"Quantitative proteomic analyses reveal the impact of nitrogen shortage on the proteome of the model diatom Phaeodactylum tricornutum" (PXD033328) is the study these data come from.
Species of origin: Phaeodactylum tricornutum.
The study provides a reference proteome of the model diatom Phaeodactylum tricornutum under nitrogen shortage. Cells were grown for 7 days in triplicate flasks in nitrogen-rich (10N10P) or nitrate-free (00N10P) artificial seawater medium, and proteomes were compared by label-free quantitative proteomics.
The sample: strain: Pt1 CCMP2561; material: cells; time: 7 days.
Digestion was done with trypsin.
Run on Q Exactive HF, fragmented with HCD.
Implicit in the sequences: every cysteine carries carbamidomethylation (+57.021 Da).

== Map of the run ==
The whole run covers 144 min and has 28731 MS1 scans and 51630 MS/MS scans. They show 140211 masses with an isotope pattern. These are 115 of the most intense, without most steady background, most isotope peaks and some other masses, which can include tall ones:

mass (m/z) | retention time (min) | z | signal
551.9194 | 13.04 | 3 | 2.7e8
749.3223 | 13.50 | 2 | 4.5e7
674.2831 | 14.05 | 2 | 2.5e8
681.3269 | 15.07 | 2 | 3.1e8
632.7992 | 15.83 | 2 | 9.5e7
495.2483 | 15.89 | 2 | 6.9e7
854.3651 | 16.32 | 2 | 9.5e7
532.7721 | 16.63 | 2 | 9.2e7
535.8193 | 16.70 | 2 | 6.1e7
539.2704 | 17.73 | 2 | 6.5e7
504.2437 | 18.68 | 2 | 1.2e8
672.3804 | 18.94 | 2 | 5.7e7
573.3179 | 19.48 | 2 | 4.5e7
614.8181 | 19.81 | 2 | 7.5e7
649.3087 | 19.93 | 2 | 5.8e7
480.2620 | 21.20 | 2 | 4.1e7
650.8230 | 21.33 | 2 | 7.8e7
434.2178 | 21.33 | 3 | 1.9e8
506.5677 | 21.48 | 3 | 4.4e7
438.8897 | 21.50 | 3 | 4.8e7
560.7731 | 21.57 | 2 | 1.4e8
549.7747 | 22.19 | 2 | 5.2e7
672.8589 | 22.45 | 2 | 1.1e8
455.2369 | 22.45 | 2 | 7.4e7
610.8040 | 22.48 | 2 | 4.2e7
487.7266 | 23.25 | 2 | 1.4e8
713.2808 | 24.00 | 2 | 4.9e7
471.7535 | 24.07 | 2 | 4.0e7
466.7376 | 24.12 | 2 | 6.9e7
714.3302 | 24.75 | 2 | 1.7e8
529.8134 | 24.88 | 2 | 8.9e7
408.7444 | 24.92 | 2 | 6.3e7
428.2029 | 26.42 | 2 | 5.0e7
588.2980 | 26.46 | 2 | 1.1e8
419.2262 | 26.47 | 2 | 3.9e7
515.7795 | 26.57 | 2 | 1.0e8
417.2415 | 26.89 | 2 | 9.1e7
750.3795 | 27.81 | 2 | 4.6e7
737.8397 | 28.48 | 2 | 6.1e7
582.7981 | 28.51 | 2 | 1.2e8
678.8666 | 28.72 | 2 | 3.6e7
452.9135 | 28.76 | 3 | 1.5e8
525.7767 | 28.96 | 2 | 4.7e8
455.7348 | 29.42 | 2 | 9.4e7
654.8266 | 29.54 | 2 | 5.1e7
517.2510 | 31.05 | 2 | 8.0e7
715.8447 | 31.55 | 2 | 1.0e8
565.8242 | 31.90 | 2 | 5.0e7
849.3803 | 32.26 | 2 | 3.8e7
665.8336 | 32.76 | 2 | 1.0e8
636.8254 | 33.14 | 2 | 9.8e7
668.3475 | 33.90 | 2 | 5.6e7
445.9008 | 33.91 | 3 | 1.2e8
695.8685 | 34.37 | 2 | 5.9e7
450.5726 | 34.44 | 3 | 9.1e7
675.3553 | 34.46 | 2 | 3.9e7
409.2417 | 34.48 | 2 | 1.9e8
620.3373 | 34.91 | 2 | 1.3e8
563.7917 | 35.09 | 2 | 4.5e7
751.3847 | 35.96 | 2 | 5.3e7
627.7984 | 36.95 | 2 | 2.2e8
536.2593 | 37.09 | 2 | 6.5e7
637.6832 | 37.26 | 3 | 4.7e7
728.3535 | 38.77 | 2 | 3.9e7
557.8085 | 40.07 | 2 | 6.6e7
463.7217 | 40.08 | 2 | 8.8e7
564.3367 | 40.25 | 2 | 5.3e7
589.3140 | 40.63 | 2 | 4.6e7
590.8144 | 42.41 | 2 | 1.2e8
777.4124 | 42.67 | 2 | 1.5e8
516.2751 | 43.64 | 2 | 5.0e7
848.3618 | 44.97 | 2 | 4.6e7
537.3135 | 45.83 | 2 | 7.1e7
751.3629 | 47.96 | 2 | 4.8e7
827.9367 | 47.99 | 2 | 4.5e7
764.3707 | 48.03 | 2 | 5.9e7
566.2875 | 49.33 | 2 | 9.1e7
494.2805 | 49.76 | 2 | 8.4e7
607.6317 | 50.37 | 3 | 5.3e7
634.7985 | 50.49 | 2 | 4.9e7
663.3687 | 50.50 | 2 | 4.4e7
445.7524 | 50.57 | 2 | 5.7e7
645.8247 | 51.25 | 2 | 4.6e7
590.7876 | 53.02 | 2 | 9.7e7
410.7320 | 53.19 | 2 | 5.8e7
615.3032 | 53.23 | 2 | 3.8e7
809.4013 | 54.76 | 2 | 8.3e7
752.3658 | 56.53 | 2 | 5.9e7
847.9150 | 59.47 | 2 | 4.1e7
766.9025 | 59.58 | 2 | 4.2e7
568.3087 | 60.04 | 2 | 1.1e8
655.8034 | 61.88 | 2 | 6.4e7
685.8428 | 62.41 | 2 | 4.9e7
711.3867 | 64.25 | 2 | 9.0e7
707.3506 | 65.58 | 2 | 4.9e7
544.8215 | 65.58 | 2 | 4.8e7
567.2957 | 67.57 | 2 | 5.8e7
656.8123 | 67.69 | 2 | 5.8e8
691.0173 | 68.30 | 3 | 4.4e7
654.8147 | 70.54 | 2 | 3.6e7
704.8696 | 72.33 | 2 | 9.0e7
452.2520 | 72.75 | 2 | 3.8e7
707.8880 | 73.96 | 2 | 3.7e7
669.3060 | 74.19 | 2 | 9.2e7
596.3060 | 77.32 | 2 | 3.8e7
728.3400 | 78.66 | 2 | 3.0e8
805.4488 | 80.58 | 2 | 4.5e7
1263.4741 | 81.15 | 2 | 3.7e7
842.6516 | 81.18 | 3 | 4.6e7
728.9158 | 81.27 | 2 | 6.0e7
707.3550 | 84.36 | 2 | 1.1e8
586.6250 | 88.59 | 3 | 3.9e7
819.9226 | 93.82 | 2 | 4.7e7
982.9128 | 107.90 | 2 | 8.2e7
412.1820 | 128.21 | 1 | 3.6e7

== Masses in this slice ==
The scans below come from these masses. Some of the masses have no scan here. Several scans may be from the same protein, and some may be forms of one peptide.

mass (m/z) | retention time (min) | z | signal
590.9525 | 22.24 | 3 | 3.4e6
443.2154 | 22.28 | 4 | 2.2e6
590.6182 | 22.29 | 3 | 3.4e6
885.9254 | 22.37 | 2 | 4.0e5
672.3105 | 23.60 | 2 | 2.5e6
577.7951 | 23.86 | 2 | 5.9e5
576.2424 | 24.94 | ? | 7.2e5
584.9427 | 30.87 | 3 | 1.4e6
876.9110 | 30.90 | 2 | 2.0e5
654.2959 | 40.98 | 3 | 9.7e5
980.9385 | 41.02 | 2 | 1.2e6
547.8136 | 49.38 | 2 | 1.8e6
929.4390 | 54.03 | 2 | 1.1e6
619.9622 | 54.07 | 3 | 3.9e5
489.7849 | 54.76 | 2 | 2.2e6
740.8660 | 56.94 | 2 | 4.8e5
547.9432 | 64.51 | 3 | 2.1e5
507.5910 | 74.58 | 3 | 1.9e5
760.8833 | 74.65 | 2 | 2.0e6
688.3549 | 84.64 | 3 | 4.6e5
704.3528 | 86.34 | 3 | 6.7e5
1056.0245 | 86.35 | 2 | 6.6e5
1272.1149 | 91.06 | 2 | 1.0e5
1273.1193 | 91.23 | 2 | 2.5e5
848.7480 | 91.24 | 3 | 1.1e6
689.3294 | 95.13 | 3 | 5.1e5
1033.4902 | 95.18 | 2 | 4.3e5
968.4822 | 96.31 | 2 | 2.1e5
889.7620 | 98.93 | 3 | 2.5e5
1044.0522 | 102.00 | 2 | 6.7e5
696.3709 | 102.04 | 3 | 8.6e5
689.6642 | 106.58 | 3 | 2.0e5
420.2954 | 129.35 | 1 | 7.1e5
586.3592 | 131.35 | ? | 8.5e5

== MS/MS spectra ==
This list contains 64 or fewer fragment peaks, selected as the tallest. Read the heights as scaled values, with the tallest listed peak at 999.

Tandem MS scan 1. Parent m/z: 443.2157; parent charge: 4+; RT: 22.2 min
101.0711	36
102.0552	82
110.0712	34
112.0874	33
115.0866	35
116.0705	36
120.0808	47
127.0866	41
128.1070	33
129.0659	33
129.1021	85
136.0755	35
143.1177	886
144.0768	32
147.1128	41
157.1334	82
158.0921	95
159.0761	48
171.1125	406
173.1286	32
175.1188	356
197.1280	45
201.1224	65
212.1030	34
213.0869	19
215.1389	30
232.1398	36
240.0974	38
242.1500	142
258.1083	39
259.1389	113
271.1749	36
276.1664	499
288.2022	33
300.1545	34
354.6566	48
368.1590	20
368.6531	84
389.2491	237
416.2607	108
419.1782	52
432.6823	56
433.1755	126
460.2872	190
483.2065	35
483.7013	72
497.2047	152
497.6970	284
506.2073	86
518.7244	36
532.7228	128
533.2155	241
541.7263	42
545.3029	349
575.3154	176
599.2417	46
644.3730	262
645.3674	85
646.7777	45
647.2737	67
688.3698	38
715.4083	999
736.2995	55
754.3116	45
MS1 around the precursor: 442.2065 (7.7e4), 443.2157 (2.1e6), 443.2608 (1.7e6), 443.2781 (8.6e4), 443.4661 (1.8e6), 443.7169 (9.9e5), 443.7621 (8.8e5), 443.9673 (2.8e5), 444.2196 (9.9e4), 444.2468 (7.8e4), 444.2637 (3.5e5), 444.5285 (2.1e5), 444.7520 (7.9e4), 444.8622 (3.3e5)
Fragment ions: 101.07 is a1+, 102.06 is imm E, 110.07 is imm H, 112.09 is imm R-NH3, 158.09 is y1-NH3+, 175.12 is y1+, 197.13 is int IT-H2O, 215.14 is int IT, 240.10 is b2-H2O+, 258.11 is b2+, 259.14 is y2-NH3+, 276.17 is y2+, 300.15 is int ALD, 368.16 is b6-H2O++, 368.65 is b6-NH3++, 389.25 is y3+, 432.68 is b7-H2O++, 433.18 is b7-NH3++, 460.29 is y4+, 497.20 is b8-H2O++, 497.70 is b8-NH3++, 506.21 is b8++, 532.72 is b9-H2O++, 533.22 is b9-NH3++, 541.73 is b9++, 575.32 is y5+, 599.24 is b5-NH3+, 646.78 is b11-H2O++, 647.27 is b11-NH3++, 736.30 is b6-NH3+
Call: QESDRHEEALDAITR
Confidence in the match: very high
Source protein: phosphoenolpyruvate carboxylase (ptpepc2, F1SXA2)
Probable second peptide in the scan: AVAVEQLR [z=2] - 171.11 is b2+, 242.15 is b3+, 288.20 is y2+, 416.26 is y3+, 545.30 is y4+, 644.37 is y5+, 715.41 is y6+

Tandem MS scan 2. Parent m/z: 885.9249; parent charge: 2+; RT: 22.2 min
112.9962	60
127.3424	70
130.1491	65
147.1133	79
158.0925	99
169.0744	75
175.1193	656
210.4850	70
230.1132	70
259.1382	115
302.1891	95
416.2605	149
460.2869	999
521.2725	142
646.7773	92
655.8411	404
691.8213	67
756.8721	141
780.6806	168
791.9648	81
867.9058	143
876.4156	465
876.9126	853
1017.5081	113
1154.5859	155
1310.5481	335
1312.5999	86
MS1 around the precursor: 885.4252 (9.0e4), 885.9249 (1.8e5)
Fragment ions: 158.09 is y1-NH3+, 175.12 is y1+, 230.11 is a2+, 259.14 is y2-NH3+, 460.29 is y4+, 646.78 is b11-H2O++, 655.84 is y11++, 756.87 is y13++, 876.42 is precursor-H2O++, 876.91 is precursor-NH3++, 1017.51 is y9+, 1154.59 is y10+, 1310.55 is b11+
Call: QESDRHEEALDAITR picked at isotope +1
Confidence in the match: high
Source protein: phosphoenolpyruvate carboxylase (ptpepc2, F1SXA2)

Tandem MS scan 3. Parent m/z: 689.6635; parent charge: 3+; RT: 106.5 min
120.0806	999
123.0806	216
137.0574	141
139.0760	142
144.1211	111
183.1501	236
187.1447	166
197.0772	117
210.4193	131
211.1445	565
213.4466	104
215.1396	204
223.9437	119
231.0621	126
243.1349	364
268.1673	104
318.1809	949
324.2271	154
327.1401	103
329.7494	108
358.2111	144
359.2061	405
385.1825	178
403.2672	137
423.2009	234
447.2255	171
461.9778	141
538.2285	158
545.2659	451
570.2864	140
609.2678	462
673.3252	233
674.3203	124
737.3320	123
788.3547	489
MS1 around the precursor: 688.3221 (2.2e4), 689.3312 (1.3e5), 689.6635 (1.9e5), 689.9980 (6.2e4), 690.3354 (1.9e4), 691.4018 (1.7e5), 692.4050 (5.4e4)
Fragment ions: 120.08 is imm F, 268.17 is b3+, 358.21 is int PLF, 359.21 is y3-CH4SO+, 423.20 is y3+, 538.23 is y4+, 545.27 is y5-CH4SO+, 609.27 is y5+, 673.33 is y7-CH4SO+, 737.33 is y7+, 788.35 is y8-CH4SO+
Call: VAPLFETLDDLN[Deamidated]GAADTM[Oxidation]R picked at isotope +1
Confidence in the match: moderate
Source protein: phosphoenolpyruvate carboxylase (ptpepc2, F1SXA2), if the peptide is right

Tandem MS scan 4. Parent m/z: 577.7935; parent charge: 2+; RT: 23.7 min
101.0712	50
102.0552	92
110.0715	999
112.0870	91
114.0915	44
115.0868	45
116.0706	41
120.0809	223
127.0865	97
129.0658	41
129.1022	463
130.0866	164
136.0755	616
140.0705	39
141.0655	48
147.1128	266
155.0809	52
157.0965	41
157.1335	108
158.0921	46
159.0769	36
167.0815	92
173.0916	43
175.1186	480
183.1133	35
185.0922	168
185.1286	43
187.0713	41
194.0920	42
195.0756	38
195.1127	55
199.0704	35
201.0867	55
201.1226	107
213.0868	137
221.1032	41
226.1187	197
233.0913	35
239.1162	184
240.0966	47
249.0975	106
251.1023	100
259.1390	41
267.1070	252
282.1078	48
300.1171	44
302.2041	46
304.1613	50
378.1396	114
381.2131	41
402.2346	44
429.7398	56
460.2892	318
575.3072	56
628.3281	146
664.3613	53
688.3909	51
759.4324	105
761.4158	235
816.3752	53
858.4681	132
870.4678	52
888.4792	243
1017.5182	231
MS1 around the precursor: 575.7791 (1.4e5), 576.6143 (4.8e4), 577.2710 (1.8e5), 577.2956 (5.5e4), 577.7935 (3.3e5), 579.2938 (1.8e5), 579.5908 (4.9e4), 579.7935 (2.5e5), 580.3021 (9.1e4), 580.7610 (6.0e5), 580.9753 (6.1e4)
Against scan 1, this peptide measures about 615.26 Da lighter. Recurring here: scan 1's y1+, y4+ and y5+.
Fragment ions: 102.06 is imm E, 110.07 is imm H, 112.09 is imm R-NH3, 157.13 is int AL-CO, 158.09 is y1-NH3+, 159.08 is int DA-CO, 173.09 is int EA-CO, 175.12 is y1+, 185.13 is int AL, 187.07 is int DA, 201.09 is int EA, 239.12 is a2+, 249.10 is b2-H2O+, 259.14 is y2-NH3+, 267.11 is b2+, 378.14 is b3-H2O+, 460.29 is y4+, 575.31 is y5+, 688.39 is y6+, 759.43 is y7+, 870.47 is y8-H2O+, 888.48 is y8+, 1017.52 is y9+
Call: HEEALDAITR
Confidence in the match: very high
Source protein: phosphoenolpyruvate carboxylase (ptpepc2, F1SXA2)

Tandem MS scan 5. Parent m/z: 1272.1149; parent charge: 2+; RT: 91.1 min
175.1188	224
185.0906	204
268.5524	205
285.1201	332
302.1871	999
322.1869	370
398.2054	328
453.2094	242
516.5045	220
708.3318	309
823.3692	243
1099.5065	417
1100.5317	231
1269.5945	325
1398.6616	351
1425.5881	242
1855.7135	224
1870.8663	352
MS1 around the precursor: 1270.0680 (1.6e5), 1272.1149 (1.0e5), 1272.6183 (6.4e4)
Fragment ions: 175.12 is y1+, 285.12 is b4-H2O+, 322.19 is y2+, 398.21 is b5-H2O+, 708.33 is y5+, 823.37 is y6+, 1099.51 is y8+, 1269.59 is y10+, 1398.66 is y11+, 1870.87 is y16+
Call: SASGIASVASTNVEGIYLDQEEFR
Confidence in the match: high
Source protein: phosphoenolpyruvate carboxylase (ptpepc2, F1SXA2)

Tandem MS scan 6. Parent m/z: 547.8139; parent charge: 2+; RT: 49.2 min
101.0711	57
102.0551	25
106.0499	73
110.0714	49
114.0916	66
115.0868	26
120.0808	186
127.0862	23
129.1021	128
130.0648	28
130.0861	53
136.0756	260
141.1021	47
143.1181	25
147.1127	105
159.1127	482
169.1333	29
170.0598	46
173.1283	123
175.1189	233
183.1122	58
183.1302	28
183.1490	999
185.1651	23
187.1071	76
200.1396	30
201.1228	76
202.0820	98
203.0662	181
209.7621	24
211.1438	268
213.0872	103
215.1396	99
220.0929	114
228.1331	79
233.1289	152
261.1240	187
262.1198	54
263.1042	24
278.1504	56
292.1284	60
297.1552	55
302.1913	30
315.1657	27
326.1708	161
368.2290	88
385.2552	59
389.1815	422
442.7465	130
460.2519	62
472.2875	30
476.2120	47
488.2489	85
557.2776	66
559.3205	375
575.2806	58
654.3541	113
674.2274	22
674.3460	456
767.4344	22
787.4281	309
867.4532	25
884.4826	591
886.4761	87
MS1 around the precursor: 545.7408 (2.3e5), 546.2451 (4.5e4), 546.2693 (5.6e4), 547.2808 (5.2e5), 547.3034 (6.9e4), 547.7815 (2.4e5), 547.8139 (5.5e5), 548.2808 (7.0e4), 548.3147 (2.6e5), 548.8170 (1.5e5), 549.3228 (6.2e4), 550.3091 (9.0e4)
Fragment ions: 175.12 is y1+, 183.15 is a2+, 203.07 is int DS, 211.14 is b2+, 326.17 is int PLD, 368.23 is y3-NH3+, 385.26 is y3+, 442.75 is y8++, 472.29 is y4+, 559.32 is y5+, 674.35 is y6+, 787.43 is y7+, 867.45 is y8-NH3+, 884.48 is y8+
Call: PLPLDSSPIR
Confidence in the match: very high
Source protein: phosphoenolpyruvate carboxylase (ptpepc2, F1SXA2)

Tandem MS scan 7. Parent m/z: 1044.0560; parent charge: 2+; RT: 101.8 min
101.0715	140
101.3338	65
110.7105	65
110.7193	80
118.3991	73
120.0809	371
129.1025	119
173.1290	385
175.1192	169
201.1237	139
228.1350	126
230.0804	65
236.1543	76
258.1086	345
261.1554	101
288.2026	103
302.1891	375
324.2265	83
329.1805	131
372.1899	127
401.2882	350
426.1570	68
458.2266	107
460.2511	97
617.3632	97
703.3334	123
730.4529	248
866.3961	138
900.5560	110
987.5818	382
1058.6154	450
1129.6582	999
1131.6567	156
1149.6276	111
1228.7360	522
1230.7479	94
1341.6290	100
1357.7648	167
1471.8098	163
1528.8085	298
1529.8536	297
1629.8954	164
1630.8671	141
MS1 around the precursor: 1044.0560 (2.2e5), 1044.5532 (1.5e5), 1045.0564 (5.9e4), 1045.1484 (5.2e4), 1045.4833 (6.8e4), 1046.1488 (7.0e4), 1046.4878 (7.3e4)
Fragment ions: 101.07 is imm Q, 173.13 is a2+, 175.12 is y1+, 201.12 is b2+, 258.11 is int QE, 288.20 is y2+, 329.18 is b3+, 401.29 is y3+, 458.23 is b4+, 617.36 is y5+, 730.45 is y6+, 900.56 is y8+, 987.58 is y9+, 1058.62 is y10+, 1129.66 is y11+, 1228.74 is y12+, 1357.76 is y13+, 1471.81 is y14+, 1528.81 is y15+, 1629.90 is y16+
Call: SLQETGNEVAASGILTDIIR
Confidence in the match: very high
Source protein: phosphoenolpyruvate carboxylase (ptpepc2, F1SXA2)

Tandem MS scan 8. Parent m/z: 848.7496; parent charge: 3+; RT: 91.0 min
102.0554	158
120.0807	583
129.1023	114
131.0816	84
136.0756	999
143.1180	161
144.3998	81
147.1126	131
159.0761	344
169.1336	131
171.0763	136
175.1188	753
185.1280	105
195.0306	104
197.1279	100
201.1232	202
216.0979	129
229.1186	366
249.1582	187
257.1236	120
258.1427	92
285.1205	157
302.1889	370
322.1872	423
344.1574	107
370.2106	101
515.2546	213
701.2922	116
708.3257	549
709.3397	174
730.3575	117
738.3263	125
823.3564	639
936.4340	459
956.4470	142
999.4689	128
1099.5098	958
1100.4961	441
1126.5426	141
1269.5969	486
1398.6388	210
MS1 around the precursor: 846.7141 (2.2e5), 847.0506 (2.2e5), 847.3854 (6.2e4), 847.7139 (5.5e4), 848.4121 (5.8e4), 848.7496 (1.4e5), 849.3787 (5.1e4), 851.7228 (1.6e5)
Fragment ions: 102.06 is imm E, 120.08 is imm F, 131.08 is a2+, 136.08 is imm Y, 159.08 is b2+, 175.12 is y1+, 185.13 is int IA, 201.12 is int VE-CO, 216.10 is int TN, 229.12 is int VE, 258.14 is int SGI, 285.12 is b4-H2O+, 322.19 is y2+, 708.33 is y5+, 823.36 is y6+, 936.43 is y7+, 1099.51 is y8+, 1269.60 is y10+, 1398.64 is y11+
Call: SASGIASVASTNVEGIYLDQEEFR picked at isotope +1
Confidence in the match: high
Source protein: phosphoenolpyruvate carboxylase (ptpepc2, F1SXA2)

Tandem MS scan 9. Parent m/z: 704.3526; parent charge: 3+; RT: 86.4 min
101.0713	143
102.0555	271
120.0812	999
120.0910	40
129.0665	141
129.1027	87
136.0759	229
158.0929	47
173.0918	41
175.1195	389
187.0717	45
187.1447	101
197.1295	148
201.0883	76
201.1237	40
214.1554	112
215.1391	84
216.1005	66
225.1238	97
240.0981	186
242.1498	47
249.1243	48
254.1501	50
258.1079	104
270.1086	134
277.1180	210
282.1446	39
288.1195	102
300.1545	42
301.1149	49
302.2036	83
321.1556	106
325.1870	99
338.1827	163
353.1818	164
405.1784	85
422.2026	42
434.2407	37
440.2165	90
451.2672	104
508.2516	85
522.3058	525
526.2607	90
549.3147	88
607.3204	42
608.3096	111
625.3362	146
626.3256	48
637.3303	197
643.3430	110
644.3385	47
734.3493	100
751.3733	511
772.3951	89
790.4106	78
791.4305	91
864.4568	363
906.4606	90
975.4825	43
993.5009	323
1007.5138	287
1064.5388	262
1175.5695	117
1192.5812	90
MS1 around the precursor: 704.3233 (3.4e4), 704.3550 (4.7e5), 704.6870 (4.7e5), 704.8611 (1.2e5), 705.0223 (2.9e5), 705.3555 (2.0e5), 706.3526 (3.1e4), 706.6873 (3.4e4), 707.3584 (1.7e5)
Fragment ions: 101.07 is a1+, 102.06 is imm E, 120.08 is imm F, 129.07 is int GA, 136.08 is imm Y, 158.09 is y1-NH3+, 173.09 is int AE-CO, 175.12 is y1+, 187.07 is int DA, 201.09 is int AE, 214.16 is a2+, 225.12 is b2-NH3+, 240.10 is int EQ-H2O, 242.15 is b2+, 249.12 is int FE-CO, 258.11 is int EQ, 277.12 is int FE, 282.14 is b3-NH3+, 300.15 is int DAL, 301.11 is int NDA, 321.16 is y2-NH3+, 338.18 is y2+, 353.18 is b4-NH3+, 405.18 is int FEQ, 434.24 is y3-NH3+, 440.22 is b5-NH3+, 451.27 is y3+, 522.31 is y4+, 526.26 is b6-H2O+, 625.34 is b7-H2O+, 637.33 is y5+, 643.34 is b7+, 734.35 is y6-NH3+, 751.37 is y6+, 772.40 is b8-H2O+, 790.41 is b8+, 864.46 is y7+, 975.48 is y8-H2O+, 993.50 is y8+, 1064.54 is y9+, 1175.57 is y10-NH3+
Call: QLGASSVFEQAELNDALYR
Confidence in the match: very high
Source protein: phosphoenolpyruvate carboxylase (ptpepc2, F1SXA2)

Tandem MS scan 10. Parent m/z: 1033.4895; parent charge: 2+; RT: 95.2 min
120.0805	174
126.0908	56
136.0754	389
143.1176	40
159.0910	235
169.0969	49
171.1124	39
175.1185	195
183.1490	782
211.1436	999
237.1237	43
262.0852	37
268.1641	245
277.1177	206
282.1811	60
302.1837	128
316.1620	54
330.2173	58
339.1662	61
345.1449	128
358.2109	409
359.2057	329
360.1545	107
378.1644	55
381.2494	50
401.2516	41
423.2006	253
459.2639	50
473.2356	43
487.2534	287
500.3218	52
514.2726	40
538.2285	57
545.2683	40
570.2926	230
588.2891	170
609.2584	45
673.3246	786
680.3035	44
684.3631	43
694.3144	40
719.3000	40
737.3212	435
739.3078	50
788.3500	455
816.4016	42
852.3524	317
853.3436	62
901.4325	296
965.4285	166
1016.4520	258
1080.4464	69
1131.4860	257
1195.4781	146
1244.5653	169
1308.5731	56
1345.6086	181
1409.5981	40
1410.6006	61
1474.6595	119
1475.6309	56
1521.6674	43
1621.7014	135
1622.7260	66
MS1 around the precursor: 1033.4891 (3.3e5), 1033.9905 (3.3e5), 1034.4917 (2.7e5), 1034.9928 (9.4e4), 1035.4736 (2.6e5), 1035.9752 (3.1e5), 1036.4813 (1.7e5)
Fragment ions: 120.08 is imm F, 143.12 is a2+, 171.11 is b2+, 175.12 is y1+, 268.16 is b3+, 282.18 is int APL, 358.21 is int PLF, 360.15 is int FET-H2O, 378.16 is int FET, 381.25 is b4+, 423.20 is y3+, 487.25 is int PLFE, 538.23 is y4+, 545.27 is y5-CH4SO+, 609.26 is y5+, 673.32 is y7-CH4SO+, 680.30 is y6+, 719.30 is y7-H2O+, 737.32 is y7+, 788.35 is y8-CH4SO+, 852.35 is y8+, 901.43 is y9-CH4SO+, 965.43 is y9+, 1080.45 is y10+, 1131.49 is y11-CH4SO+, 1195.48 is y11+, 1244.57 is y12-CH4SO+, 1308.57 is y12+, 1409.60 is y13+, 1410.60 is y13+ isotope, 1474.66 is y14-CH4SO+
Call: VAPLFETLDDLN[Deamidated]GAADTM[Oxidation]R
Confidence in the match: very high
Source protein: phosphoenolpyruvate carboxylase (ptpepc2, F1SXA2)

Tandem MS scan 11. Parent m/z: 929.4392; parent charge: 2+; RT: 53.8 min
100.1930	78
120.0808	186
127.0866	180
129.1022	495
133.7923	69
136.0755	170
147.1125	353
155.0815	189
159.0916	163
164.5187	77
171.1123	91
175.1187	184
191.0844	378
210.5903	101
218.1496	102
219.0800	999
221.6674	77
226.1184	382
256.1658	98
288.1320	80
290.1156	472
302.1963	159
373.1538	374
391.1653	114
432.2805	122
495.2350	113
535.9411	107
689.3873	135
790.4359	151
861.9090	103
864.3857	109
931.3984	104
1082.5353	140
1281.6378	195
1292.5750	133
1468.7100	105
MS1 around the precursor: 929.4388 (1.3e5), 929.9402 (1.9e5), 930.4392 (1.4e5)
Fragment ions: 129.10 is y1-H2O+, 136.08 is imm Y, 147.11 is y1+, 155.08 is b2-CH4SO+, 159.09 is imm W, 191.08 is a2+, 218.15 is y2+, 219.08 is b2+, 226.12 is b3-CH4SO+, 288.13 is int TW, 290.12 is b3+, 373.15 is b4-H2O+, 391.17 is b4+, 432.28 is y4+, 689.39 is y6+, 790.44 is y7+, 1082.54 is y9+, 1281.64 is y11+
Call: M[Oxidation]AATWAQYETQETLAK
Confidence in the match: very high
Source protein: phosphoenolpyruvate carboxylase (ptpepc2, F1SXA2)

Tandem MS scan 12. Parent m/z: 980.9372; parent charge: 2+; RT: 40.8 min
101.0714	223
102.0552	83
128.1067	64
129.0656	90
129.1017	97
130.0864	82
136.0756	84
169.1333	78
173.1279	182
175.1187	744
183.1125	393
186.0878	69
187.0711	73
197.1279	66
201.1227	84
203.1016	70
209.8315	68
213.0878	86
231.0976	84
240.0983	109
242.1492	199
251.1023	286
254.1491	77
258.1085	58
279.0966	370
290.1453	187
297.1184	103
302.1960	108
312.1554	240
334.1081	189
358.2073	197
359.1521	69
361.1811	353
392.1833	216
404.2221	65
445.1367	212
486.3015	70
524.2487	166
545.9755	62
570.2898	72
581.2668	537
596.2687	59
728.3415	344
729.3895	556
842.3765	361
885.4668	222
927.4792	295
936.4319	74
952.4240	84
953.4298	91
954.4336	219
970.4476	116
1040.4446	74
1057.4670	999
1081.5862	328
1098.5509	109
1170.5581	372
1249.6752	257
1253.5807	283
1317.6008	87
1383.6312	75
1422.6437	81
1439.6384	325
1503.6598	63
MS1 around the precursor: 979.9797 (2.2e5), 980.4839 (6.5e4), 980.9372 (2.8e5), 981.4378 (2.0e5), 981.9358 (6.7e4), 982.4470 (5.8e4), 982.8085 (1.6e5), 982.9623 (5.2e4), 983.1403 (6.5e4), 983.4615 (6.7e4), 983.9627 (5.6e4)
Fragment ions: 101.07 is imm Q, 102.06 is imm E, 136.08 is imm Y, 173.13 is a2+, 175.12 is y1+, 183.11 is b2-H2O+, 186.09 is int QG, 187.07 is int GE, 201.12 is b2+, 203.10 is int TE-CO, 213.09 is int TE-H2O, 231.10 is int TE, 240.10 is int EQ-H2O, 258.11 is int EQ, 290.15 is y2+, 312.16 is b3-H2O+, 334.11 is int GEM[Oxidation], 361.18 is y3+, 524.25 is y4+, 581.27 is y5+, 728.34 is y6+, 842.38 is y7+, 952.42 is y8-H2O+, 953.43 is y8-NH3+, 970.45 is y8+, 1040.44 is y9-NH3+, 1057.47 is y9+, 1170.56 is y10+, 1317.60 is y11+, 1503.66 is y13+
Call: VTEQGEM[Oxidation]ISQNFGYADR
Confidence in the match: very high
Source protein: phosphoenolpyruvate carboxylase (ptpepc2, F1SXA2)

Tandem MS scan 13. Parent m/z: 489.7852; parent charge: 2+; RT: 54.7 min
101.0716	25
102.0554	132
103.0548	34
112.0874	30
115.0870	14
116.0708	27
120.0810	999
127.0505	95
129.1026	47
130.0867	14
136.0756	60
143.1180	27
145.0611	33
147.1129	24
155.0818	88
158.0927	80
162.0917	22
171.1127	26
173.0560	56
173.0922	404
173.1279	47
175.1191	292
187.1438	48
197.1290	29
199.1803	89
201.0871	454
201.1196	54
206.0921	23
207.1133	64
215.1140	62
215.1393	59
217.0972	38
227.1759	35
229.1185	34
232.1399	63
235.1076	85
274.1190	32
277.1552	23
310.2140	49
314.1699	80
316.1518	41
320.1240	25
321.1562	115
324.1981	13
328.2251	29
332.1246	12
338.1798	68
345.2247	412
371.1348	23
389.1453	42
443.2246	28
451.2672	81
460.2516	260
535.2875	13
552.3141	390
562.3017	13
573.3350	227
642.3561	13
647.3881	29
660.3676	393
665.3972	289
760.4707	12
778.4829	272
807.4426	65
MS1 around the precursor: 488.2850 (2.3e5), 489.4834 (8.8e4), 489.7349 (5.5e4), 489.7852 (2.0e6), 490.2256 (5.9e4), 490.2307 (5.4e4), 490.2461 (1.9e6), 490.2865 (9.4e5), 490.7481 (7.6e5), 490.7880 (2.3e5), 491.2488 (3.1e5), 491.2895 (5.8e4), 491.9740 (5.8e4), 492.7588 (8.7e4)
Fragment ions: 102.06 is imm E, 112.09 is imm R-NH3, 136.08 is imm Y, 158.09 is y1-NH3+, 173.09 is a2+, 175.12 is y1+, 201.09 is b2+, 310.21 is int LLT-H2O, 314.17 is b3+, 321.16 is y2-NH3+, 324.20 is y5-H2O++, 328.23 is int LLT, 338.18 is y2+, 451.27 is y3+, 535.29 is y4-NH3+, 552.31 is y4+, 647.39 is y5-H2O+, 665.40 is y5+, 760.47 is y6-H2O+, 778.48 is y6+
Call: AELLTIYR
Confidence in the match: very high
Source protein: phosphoenolpyruvate carboxylase (ptpepc2, F1SXA2)
Probable second peptide in the scan: GDFSIDLGR [z=2] - 173.06 is b2+, 232.14 is y2+, 320.12 is b3+, 345.22 is y3+, 460.25 is y4+, 573.34 is y5+, 660.37 is y6+

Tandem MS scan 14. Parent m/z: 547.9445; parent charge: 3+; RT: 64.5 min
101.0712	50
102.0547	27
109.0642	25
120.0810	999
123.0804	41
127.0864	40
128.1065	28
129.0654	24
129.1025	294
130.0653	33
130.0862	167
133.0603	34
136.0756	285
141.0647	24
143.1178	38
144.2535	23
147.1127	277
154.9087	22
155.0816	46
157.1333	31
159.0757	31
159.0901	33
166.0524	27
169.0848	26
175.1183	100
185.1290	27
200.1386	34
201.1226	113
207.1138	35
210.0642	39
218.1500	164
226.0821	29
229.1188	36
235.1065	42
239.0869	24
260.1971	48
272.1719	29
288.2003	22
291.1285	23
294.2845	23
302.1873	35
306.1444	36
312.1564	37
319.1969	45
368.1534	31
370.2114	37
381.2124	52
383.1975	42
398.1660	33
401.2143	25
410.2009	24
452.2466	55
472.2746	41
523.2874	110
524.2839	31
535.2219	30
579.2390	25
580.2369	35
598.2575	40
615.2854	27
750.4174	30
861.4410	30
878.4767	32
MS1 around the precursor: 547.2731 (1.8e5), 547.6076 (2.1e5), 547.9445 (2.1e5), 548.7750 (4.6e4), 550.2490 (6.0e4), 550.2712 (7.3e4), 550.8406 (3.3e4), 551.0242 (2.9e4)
Fragment ions: 101.07 is a1+, 120.08 is imm F, 129.10 is y1-H2O+, 130.09 is y1-NH3+, 136.08 is imm Y, 147.11 is y1+, 157.13 is int LA-CO, 185.13 is int LA, 200.14 is y2-H2O+, 201.12 is y2-NH3+, 207.11 is int AY-CO, 218.15 is y2+, 235.11 is int AY, 306.14 is int AAY, 368.15 is b4-H2O+, 370.21 is int NLAA, 381.21 is y3+, 452.25 is y4+, 523.29 is y5+, 598.26 is b6-NH3+, 615.29 is b6+, 750.42 is y7+, 861.44 is y8-NH3+, 878.48 is y8+
Call: QAADQTFQNLAAYAK picked at isotope +2
Confidence in the match: very high
Source protein: phosphoenolpyruvate carboxylase (ptpepc2, F1SXA2)

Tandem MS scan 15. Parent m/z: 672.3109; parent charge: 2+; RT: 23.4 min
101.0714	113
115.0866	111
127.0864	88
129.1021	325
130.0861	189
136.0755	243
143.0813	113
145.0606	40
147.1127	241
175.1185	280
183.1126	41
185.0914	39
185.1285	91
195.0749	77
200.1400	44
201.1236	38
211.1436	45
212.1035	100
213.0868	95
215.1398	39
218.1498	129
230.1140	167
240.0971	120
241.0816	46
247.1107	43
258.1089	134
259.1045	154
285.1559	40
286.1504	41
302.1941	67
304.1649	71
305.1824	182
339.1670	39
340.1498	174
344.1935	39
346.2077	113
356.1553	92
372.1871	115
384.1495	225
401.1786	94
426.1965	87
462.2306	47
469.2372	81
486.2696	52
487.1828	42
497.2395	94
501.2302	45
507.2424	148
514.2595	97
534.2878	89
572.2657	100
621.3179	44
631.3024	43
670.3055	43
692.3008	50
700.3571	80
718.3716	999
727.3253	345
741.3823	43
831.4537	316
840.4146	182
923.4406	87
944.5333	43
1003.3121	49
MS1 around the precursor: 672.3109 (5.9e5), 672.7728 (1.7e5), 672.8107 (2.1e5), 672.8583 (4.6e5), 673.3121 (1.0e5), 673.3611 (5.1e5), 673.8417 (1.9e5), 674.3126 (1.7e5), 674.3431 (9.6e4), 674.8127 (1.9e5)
Fragment ions: 101.07 is a1+, 129.10 is y1-H2O+, 130.09 is y1-NH3+, 136.08 is imm Y, 147.11 is y1+, 200.14 is y2-H2O+, 201.12 is y2-NH3+, 218.15 is y2+, 230.11 is a2+, 240.10 is b2-H2O+, 241.08 is b2-NH3+, 258.11 is b2+, 305.18 is y3+, 339.17 is b3-H2O+, 340.15 is b3-NH3+, 487.18 is b4-NH3+, 507.24 is y5+, 670.31 is y6+, 727.33 is y7+, 840.41 is y8+
Call: QEVM[Oxidation]IGYSDSAK
Confidence in the match: very high
Source protein: phosphoenolpyruvate carboxylase (ptpepc2, F1SXA2)
Probable second peptide in the scan: AASGNIIPSSTGAAK [z=2] - 143.08 is b2+, 346.21 is y4+, 401.18 is b5+, 514.26 is b6+, 534.29 is y6+, 621.32 is y7+, 718.37 is y8+, 831.45 is y9+

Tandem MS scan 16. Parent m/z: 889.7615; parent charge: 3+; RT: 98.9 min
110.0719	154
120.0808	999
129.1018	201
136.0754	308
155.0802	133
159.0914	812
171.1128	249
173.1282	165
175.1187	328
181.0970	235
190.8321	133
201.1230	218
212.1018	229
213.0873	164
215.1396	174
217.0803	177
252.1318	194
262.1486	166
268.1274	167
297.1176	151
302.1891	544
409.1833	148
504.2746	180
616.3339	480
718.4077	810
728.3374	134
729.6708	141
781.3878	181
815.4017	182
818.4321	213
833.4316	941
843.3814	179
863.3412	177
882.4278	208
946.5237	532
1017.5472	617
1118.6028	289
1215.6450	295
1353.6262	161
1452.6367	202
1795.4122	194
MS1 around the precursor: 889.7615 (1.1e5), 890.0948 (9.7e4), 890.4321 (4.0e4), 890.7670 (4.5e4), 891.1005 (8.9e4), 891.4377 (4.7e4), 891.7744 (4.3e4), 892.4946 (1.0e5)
Fragment ions: 110.07 is imm H, 120.08 is imm F, 136.08 is imm Y, 159.09 is imm W, 173.13 is int IS-CO, 175.12 is y1+, 201.12 is int IS, 213.09 is int PD, 215.14 is int TL, 217.08 is int DT, 262.15 is y2+, 504.27 is y4+, 718.41 is y6+, 833.43 is y7+, 843.38 is b7+, 946.52 is y8+, 1017.55 is y9+, 1118.60 is y10+, 1215.65 is y11+, 1452.64 is b12+
Call: AGVWYEHPDYFSPTAIDTLEISR
Confidence in the match: high
Source protein: phosphoenolpyruvate carboxylase (ptpepc2, F1SXA2)

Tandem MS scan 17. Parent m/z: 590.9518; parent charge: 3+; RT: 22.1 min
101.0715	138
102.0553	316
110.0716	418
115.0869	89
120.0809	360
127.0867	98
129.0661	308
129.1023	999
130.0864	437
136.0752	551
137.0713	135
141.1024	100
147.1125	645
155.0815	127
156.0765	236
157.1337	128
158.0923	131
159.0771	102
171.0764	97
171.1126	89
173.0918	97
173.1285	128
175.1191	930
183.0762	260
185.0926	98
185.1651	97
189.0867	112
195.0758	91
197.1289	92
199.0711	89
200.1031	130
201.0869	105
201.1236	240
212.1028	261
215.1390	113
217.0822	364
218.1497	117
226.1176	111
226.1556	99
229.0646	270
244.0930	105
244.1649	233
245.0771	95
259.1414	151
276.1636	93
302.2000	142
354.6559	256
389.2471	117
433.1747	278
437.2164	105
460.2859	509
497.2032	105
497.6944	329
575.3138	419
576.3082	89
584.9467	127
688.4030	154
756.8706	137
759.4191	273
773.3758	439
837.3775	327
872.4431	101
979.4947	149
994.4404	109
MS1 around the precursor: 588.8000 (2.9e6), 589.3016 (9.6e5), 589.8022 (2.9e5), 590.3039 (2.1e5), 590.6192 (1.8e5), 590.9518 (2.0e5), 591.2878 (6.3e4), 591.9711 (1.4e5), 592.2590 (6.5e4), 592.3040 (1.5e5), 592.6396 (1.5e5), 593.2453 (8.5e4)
Fragment ions: 101.07 is a1+, 102.06 is imm E, 110.07 is imm H, 158.09 is y1-NH3+, 175.12 is y1+, 259.14 is y2-NH3+, 276.16 is y2+, 389.25 is y3+, 433.17 is b7-NH3++, 460.29 is y4+, 497.20 is b8-H2O++, 497.69 is b8-NH3++, 575.31 is y5+, 584.95 is precursor-NH3+++, 688.40 is y6+, 756.87 is y13++
Call: QESDRHEEALDAITR picked at isotope +1
Confidence in the match: very high
Source protein: phosphoenolpyruvate carboxylase (ptpepc2, F1SXA2)

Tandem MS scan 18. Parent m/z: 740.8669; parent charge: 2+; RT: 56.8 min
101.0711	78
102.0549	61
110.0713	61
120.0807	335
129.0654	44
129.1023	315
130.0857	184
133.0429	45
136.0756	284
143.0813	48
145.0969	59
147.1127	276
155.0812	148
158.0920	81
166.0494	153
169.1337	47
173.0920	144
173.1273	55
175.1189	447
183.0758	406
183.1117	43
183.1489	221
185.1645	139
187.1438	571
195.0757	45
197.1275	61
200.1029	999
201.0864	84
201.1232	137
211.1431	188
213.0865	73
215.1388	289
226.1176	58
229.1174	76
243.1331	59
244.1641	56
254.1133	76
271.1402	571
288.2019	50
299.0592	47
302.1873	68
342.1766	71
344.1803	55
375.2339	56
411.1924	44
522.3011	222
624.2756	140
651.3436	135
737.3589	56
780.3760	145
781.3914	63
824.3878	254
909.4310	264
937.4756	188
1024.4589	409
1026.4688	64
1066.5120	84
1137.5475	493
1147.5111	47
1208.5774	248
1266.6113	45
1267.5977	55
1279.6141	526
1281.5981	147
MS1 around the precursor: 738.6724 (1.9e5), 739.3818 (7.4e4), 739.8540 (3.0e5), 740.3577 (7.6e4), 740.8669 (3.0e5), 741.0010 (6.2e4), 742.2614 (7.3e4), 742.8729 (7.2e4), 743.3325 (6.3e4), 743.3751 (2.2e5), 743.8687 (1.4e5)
Fragment ions: 102.05 is imm E, 133.04 is imm C(cam), 158.09 is y1-NH3+, 175.12 is y1+, 187.14 is a2+, 197.13 is b2-H2O+, 215.14 is b2+, 344.18 is b3+, 624.28 is y5+, 737.36 is y6+, 824.39 is y7+, 937.48 is y8+, 1066.51 is y9+, 1137.55 is y10+, 1266.61 is y11+
Call: TLEAELSLTTCSR
Confidence in the match: very high
Source protein: phosphoenolpyruvate carboxylase (ptpepc2, F1SXA2)

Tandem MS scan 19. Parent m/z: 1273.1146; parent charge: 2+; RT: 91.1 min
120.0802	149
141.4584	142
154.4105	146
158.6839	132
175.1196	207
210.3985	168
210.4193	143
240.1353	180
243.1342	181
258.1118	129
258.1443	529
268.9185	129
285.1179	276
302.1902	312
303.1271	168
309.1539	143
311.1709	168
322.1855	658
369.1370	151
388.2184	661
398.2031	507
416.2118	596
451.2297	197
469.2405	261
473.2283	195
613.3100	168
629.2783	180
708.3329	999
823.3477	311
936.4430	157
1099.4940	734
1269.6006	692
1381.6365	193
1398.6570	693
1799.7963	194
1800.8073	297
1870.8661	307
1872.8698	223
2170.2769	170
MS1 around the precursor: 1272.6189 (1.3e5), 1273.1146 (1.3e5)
Fragment ions: 120.08 is imm F, 175.12 is y1+, 240.14 is int SGI-H2O, 258.14 is int SGI, 285.12 is b4-H2O+, 303.13 is b4+, 322.19 is y2+, 388.22 is a5+, 398.20 is b5-H2O+, 416.21 is b5+, 451.23 is y3+, 469.24 is b6-H2O+, 708.33 is y5+, 823.35 is y6+, 936.44 is y7+, 1099.49 is y8+, 1269.60 is y10+, 1381.64 is y11-NH3+, 1398.66 is y11+, 1870.87 is y16+
Call: SASGIASVASTNVEGIYLDQEEFR picked at isotope +2
Confidence in the match: high
Other contenders: SASGIASVASTN[Deamidated]VEGIYLDQEEFR picked at isotope +1 (very low)
Source protein: phosphoenolpyruvate carboxylase (ptpepc2, F1SXA2)

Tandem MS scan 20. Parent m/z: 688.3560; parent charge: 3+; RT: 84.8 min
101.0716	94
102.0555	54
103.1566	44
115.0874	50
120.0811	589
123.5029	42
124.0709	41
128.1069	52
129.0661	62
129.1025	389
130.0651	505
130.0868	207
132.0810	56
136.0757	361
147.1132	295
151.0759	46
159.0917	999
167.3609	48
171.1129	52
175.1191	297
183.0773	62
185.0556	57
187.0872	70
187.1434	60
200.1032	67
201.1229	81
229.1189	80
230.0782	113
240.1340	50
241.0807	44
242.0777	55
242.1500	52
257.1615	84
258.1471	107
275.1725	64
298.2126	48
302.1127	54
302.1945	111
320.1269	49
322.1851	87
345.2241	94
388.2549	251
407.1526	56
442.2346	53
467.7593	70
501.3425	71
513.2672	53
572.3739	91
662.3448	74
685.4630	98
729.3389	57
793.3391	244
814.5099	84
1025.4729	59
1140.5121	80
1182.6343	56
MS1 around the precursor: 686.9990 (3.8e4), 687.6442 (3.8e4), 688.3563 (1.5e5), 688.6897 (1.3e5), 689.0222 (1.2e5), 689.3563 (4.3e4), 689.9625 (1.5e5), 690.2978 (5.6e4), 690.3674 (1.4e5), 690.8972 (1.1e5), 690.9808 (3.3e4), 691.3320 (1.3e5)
Fragment ions: 101.07 is imm Q, 102.06 is imm E, 129.10 is y1-H2O+, 130.09 is y1-NH3+, 147.11 is y1+, 159.09 is imm W, 257.16 is y2-H2O+, 258.15 is y2-NH3+, 275.17 is y2+, 298.21 is int LAI, 388.25 is y3+, 442.23 is int AQEL, 501.34 is y4+, 513.27 is b5-CH4SO+, 572.37 is y5+, 685.46 is y6+, 729.34 is b7-CH4SO+, 793.34 is b7+, 814.51 is y7+
Call: KM[Oxidation]EATTDWAAQELAILQK
Confidence in the match: high
Source protein: phosphoenolpyruvate carboxylase (ptpepc2, F1SXA2)

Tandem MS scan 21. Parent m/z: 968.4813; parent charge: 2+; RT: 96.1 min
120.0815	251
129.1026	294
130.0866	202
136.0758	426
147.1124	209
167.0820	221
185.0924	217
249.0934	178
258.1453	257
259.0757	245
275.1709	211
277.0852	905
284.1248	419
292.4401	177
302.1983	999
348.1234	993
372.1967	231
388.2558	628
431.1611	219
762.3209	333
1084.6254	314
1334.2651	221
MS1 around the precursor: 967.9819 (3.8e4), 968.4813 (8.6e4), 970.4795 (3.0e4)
Fragment ions: 129.10 is y1-H2O+, 130.09 is y1-NH3+, 147.11 is y1+, 249.09 is a2+, 258.15 is y2-NH3+, 259.08 is b2-H2O+, 275.17 is y2+, 277.09 is b2+, 284.12 is b3-CH4SO+, 348.12 is b3+, 388.26 is y3+, 431.16 is b4-H2O+, 1084.63 is y10+
Call: M[Oxidation]EATTDWAAQELAILQK picked at isotope +1
Confidence in the match: high
Source protein: phosphoenolpyruvate carboxylase (ptpepc2, F1SXA2)

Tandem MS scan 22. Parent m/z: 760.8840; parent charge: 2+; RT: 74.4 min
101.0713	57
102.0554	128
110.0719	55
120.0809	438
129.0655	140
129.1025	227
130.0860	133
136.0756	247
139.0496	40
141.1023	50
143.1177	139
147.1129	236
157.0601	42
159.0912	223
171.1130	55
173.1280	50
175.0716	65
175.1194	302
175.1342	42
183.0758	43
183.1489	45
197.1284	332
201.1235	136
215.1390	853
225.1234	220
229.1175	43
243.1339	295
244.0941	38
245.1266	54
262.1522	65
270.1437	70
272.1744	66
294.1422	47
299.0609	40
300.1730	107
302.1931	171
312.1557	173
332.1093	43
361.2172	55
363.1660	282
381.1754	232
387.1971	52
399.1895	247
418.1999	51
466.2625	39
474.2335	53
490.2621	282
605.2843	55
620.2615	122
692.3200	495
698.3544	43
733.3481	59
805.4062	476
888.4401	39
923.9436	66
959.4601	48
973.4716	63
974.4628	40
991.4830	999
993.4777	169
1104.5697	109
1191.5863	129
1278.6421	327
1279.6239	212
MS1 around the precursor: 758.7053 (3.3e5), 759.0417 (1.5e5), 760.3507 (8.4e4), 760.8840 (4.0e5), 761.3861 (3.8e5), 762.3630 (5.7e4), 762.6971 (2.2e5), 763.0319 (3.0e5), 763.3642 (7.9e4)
Fragment ions: 102.06 is a1+, 157.06 is int SS-H2O, 159.09 is imm W, 173.13 is int IS-CO, 175.07 is int SS, 175.12 is y1+, 201.12 is int IS, 215.14 is a2+, 225.12 is b2-H2O+, 229.12 is int EV, 243.13 is b2+, 245.13 is y2-NH3+, 262.15 is y2+, 272.17 is int IW-CO, 300.17 is int IW, 312.16 is b3-H2O+, 332.11 is int SDE, 361.22 is y3+, 399.19 is b4-H2O+, 474.23 is int SSIW, 490.26 is y4+, 605.28 is y5+, 692.32 is y6+, 698.35 is b6-H2O+, 805.41 is y7+, 973.47 is y8-H2O+, 974.46 is y8-NH3+, 991.48 is y8+, 1104.57 is y9+, 1191.59 is y10+, 1278.64 is y11+
Call: EISSIWLSDEVSR
Confidence in the match: very high
Source protein: phosphoenolpyruvate carboxylase (ptpepc2, F1SXA2)

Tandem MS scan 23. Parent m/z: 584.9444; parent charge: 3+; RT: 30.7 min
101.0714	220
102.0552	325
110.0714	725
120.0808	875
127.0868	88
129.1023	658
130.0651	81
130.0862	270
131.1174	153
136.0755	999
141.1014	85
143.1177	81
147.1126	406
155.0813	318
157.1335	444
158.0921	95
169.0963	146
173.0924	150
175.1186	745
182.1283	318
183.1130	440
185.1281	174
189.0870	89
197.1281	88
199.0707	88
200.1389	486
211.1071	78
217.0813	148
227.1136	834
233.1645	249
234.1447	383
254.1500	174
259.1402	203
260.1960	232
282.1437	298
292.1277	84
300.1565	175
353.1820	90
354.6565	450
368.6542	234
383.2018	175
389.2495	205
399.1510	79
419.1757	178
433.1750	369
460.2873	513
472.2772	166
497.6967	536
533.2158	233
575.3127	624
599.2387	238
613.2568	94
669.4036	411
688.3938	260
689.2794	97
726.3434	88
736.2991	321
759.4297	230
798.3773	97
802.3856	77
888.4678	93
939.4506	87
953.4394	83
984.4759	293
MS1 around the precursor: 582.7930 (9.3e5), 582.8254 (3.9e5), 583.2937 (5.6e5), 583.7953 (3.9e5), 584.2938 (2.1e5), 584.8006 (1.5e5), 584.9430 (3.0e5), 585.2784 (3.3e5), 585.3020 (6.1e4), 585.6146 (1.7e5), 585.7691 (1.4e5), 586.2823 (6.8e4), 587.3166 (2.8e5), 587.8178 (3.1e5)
Against scan 1, the neutral mass is about 17.02 Da lighter. The peaks in common include scan 1's y1+, y3+, y4+ and y5+. Shifted by that mass, divided by the ion's charge: that scan's b8++ to 497.70, b9++ to 533.22.
Fragment ions: 101.07 is imm Q, 102.06 is imm E, 110.07 is imm H, 158.09 is y1-NH3+, 175.12 is y1+, 259.14 is y2-NH3+, 300.16 is int ALD, 368.65 is b6++, 389.25 is y3+, 433.18 is b7++, 460.29 is y4+, 497.70 is b8++, 533.22 is b9++, 575.31 is y5+, 599.24 is b5+, 688.39 is y6+, 736.30 is b6+, 759.43 is y7+, 888.47 is y8+
Call: [Gln->pyro-Glu]-QESDRHEEALDAITR
Confidence in the match: very high
Source protein: phosphoenolpyruvate carboxylase (ptpepc2, F1SXA2)

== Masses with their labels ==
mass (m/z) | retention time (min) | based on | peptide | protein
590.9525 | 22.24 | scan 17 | QESDRHEEALDAITR picked at isotope +1 | ptpepc2
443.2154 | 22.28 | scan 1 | QESDRHEEALDAITR | ptpepc2
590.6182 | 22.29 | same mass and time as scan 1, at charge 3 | QESDRHEEALDAITR | ptpepc2
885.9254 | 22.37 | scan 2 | QESDRHEEALDAITR picked at isotope +1 | ptpepc2
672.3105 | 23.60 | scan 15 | QEVM[Oxidation]IGYSDSAK | ptpepc2
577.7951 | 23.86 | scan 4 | HEEALDAITR | ptpepc2
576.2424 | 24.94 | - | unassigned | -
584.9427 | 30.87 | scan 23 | [Gln->pyro-Glu]-QESDRHEEALDAITR | ptpepc2
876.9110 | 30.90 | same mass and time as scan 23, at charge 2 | [Gln->pyro-Glu]-QESDRHEEALDAITR | ptpepc2
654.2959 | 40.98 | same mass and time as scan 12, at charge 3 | VTEQGEM[Oxidation]ISQNFGYADR | ptpepc2
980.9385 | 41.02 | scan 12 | VTEQGEM[Oxidation]ISQNFGYADR | ptpepc2
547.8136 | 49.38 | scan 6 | PLPLDSSPIR | ptpepc2
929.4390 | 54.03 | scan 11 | M[Oxidation]AATWAQYETQETLAK | ptpepc2
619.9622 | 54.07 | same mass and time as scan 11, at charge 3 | M[Oxidation]AATWAQYETQETLAK | ptpepc2
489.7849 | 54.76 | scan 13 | AELLTIYR | ptpepc2
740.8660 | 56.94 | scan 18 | TLEAELSLTTCSR | ptpepc2
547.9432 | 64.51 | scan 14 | QAADQTFQNLAAYAK picked at isotope +2 | ptpepc2
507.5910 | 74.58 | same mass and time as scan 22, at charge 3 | EISSIWLSDEVSR | ptpepc2
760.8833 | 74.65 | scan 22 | EISSIWLSDEVSR | ptpepc2
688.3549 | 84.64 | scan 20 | KM[Oxidation]EATTDWAAQELAILQK | ptpepc2
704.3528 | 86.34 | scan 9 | QLGASSVFEQAELNDALYR | ptpepc2
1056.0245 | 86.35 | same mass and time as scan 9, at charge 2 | QLGASSVFEQAELNDALYR | ptpepc2
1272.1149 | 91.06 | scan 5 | SASGIASVASTNVEGIYLDQEEFR | ptpepc2
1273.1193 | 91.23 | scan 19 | SASGIASVASTNVEGIYLDQEEFR picked at isotope +2 | ptpepc2
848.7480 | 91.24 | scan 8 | SASGIASVASTNVEGIYLDQEEFR picked at isotope +1 | ptpepc2
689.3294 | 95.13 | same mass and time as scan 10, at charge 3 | VAPLFETLDDLN[Deamidated]GAADTM[Oxidation]R | ptpepc2
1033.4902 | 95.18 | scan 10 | VAPLFETLDDLN[Deamidated]GAADTM[Oxidation]R | ptpepc2
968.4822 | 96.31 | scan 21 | M[Oxidation]EATTDWAAQELAILQK picked at isotope +1 | ptpepc2
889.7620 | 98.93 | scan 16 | AGVWYEHPDYFSPTAIDTLEISR | ptpepc2
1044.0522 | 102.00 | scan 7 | SLQETGNEVAASGILTDIIR | ptpepc2
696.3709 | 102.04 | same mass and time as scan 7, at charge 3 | SLQETGNEVAASGILTDIIR | ptpepc2
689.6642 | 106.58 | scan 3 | VAPLFETLDDLN[Deamidated]GAADTM[Oxidation]R picked at isotope +1 (uncertain) | ptpepc2, if the peptide is right
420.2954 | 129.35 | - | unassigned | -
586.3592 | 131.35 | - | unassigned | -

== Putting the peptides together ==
- Scans 1, 2, 4, 5, 6, 7, 8, 9, 10, 11, 12, 13, 14, 15, 16, 17, 18, 19, 20, 21, 22 and 23: 17 peptides of phosphoenolpyruvate carboxylase (ptpepc2, F1SXA2). These scans cover residues 139-153, 268-299, 341-350, 391-403, 426-443, 450-501, 517-531, 563-585, 627-645, 661-672, 677-692 and 737-753 of its 1009 residues. Scan 3 may belong here too.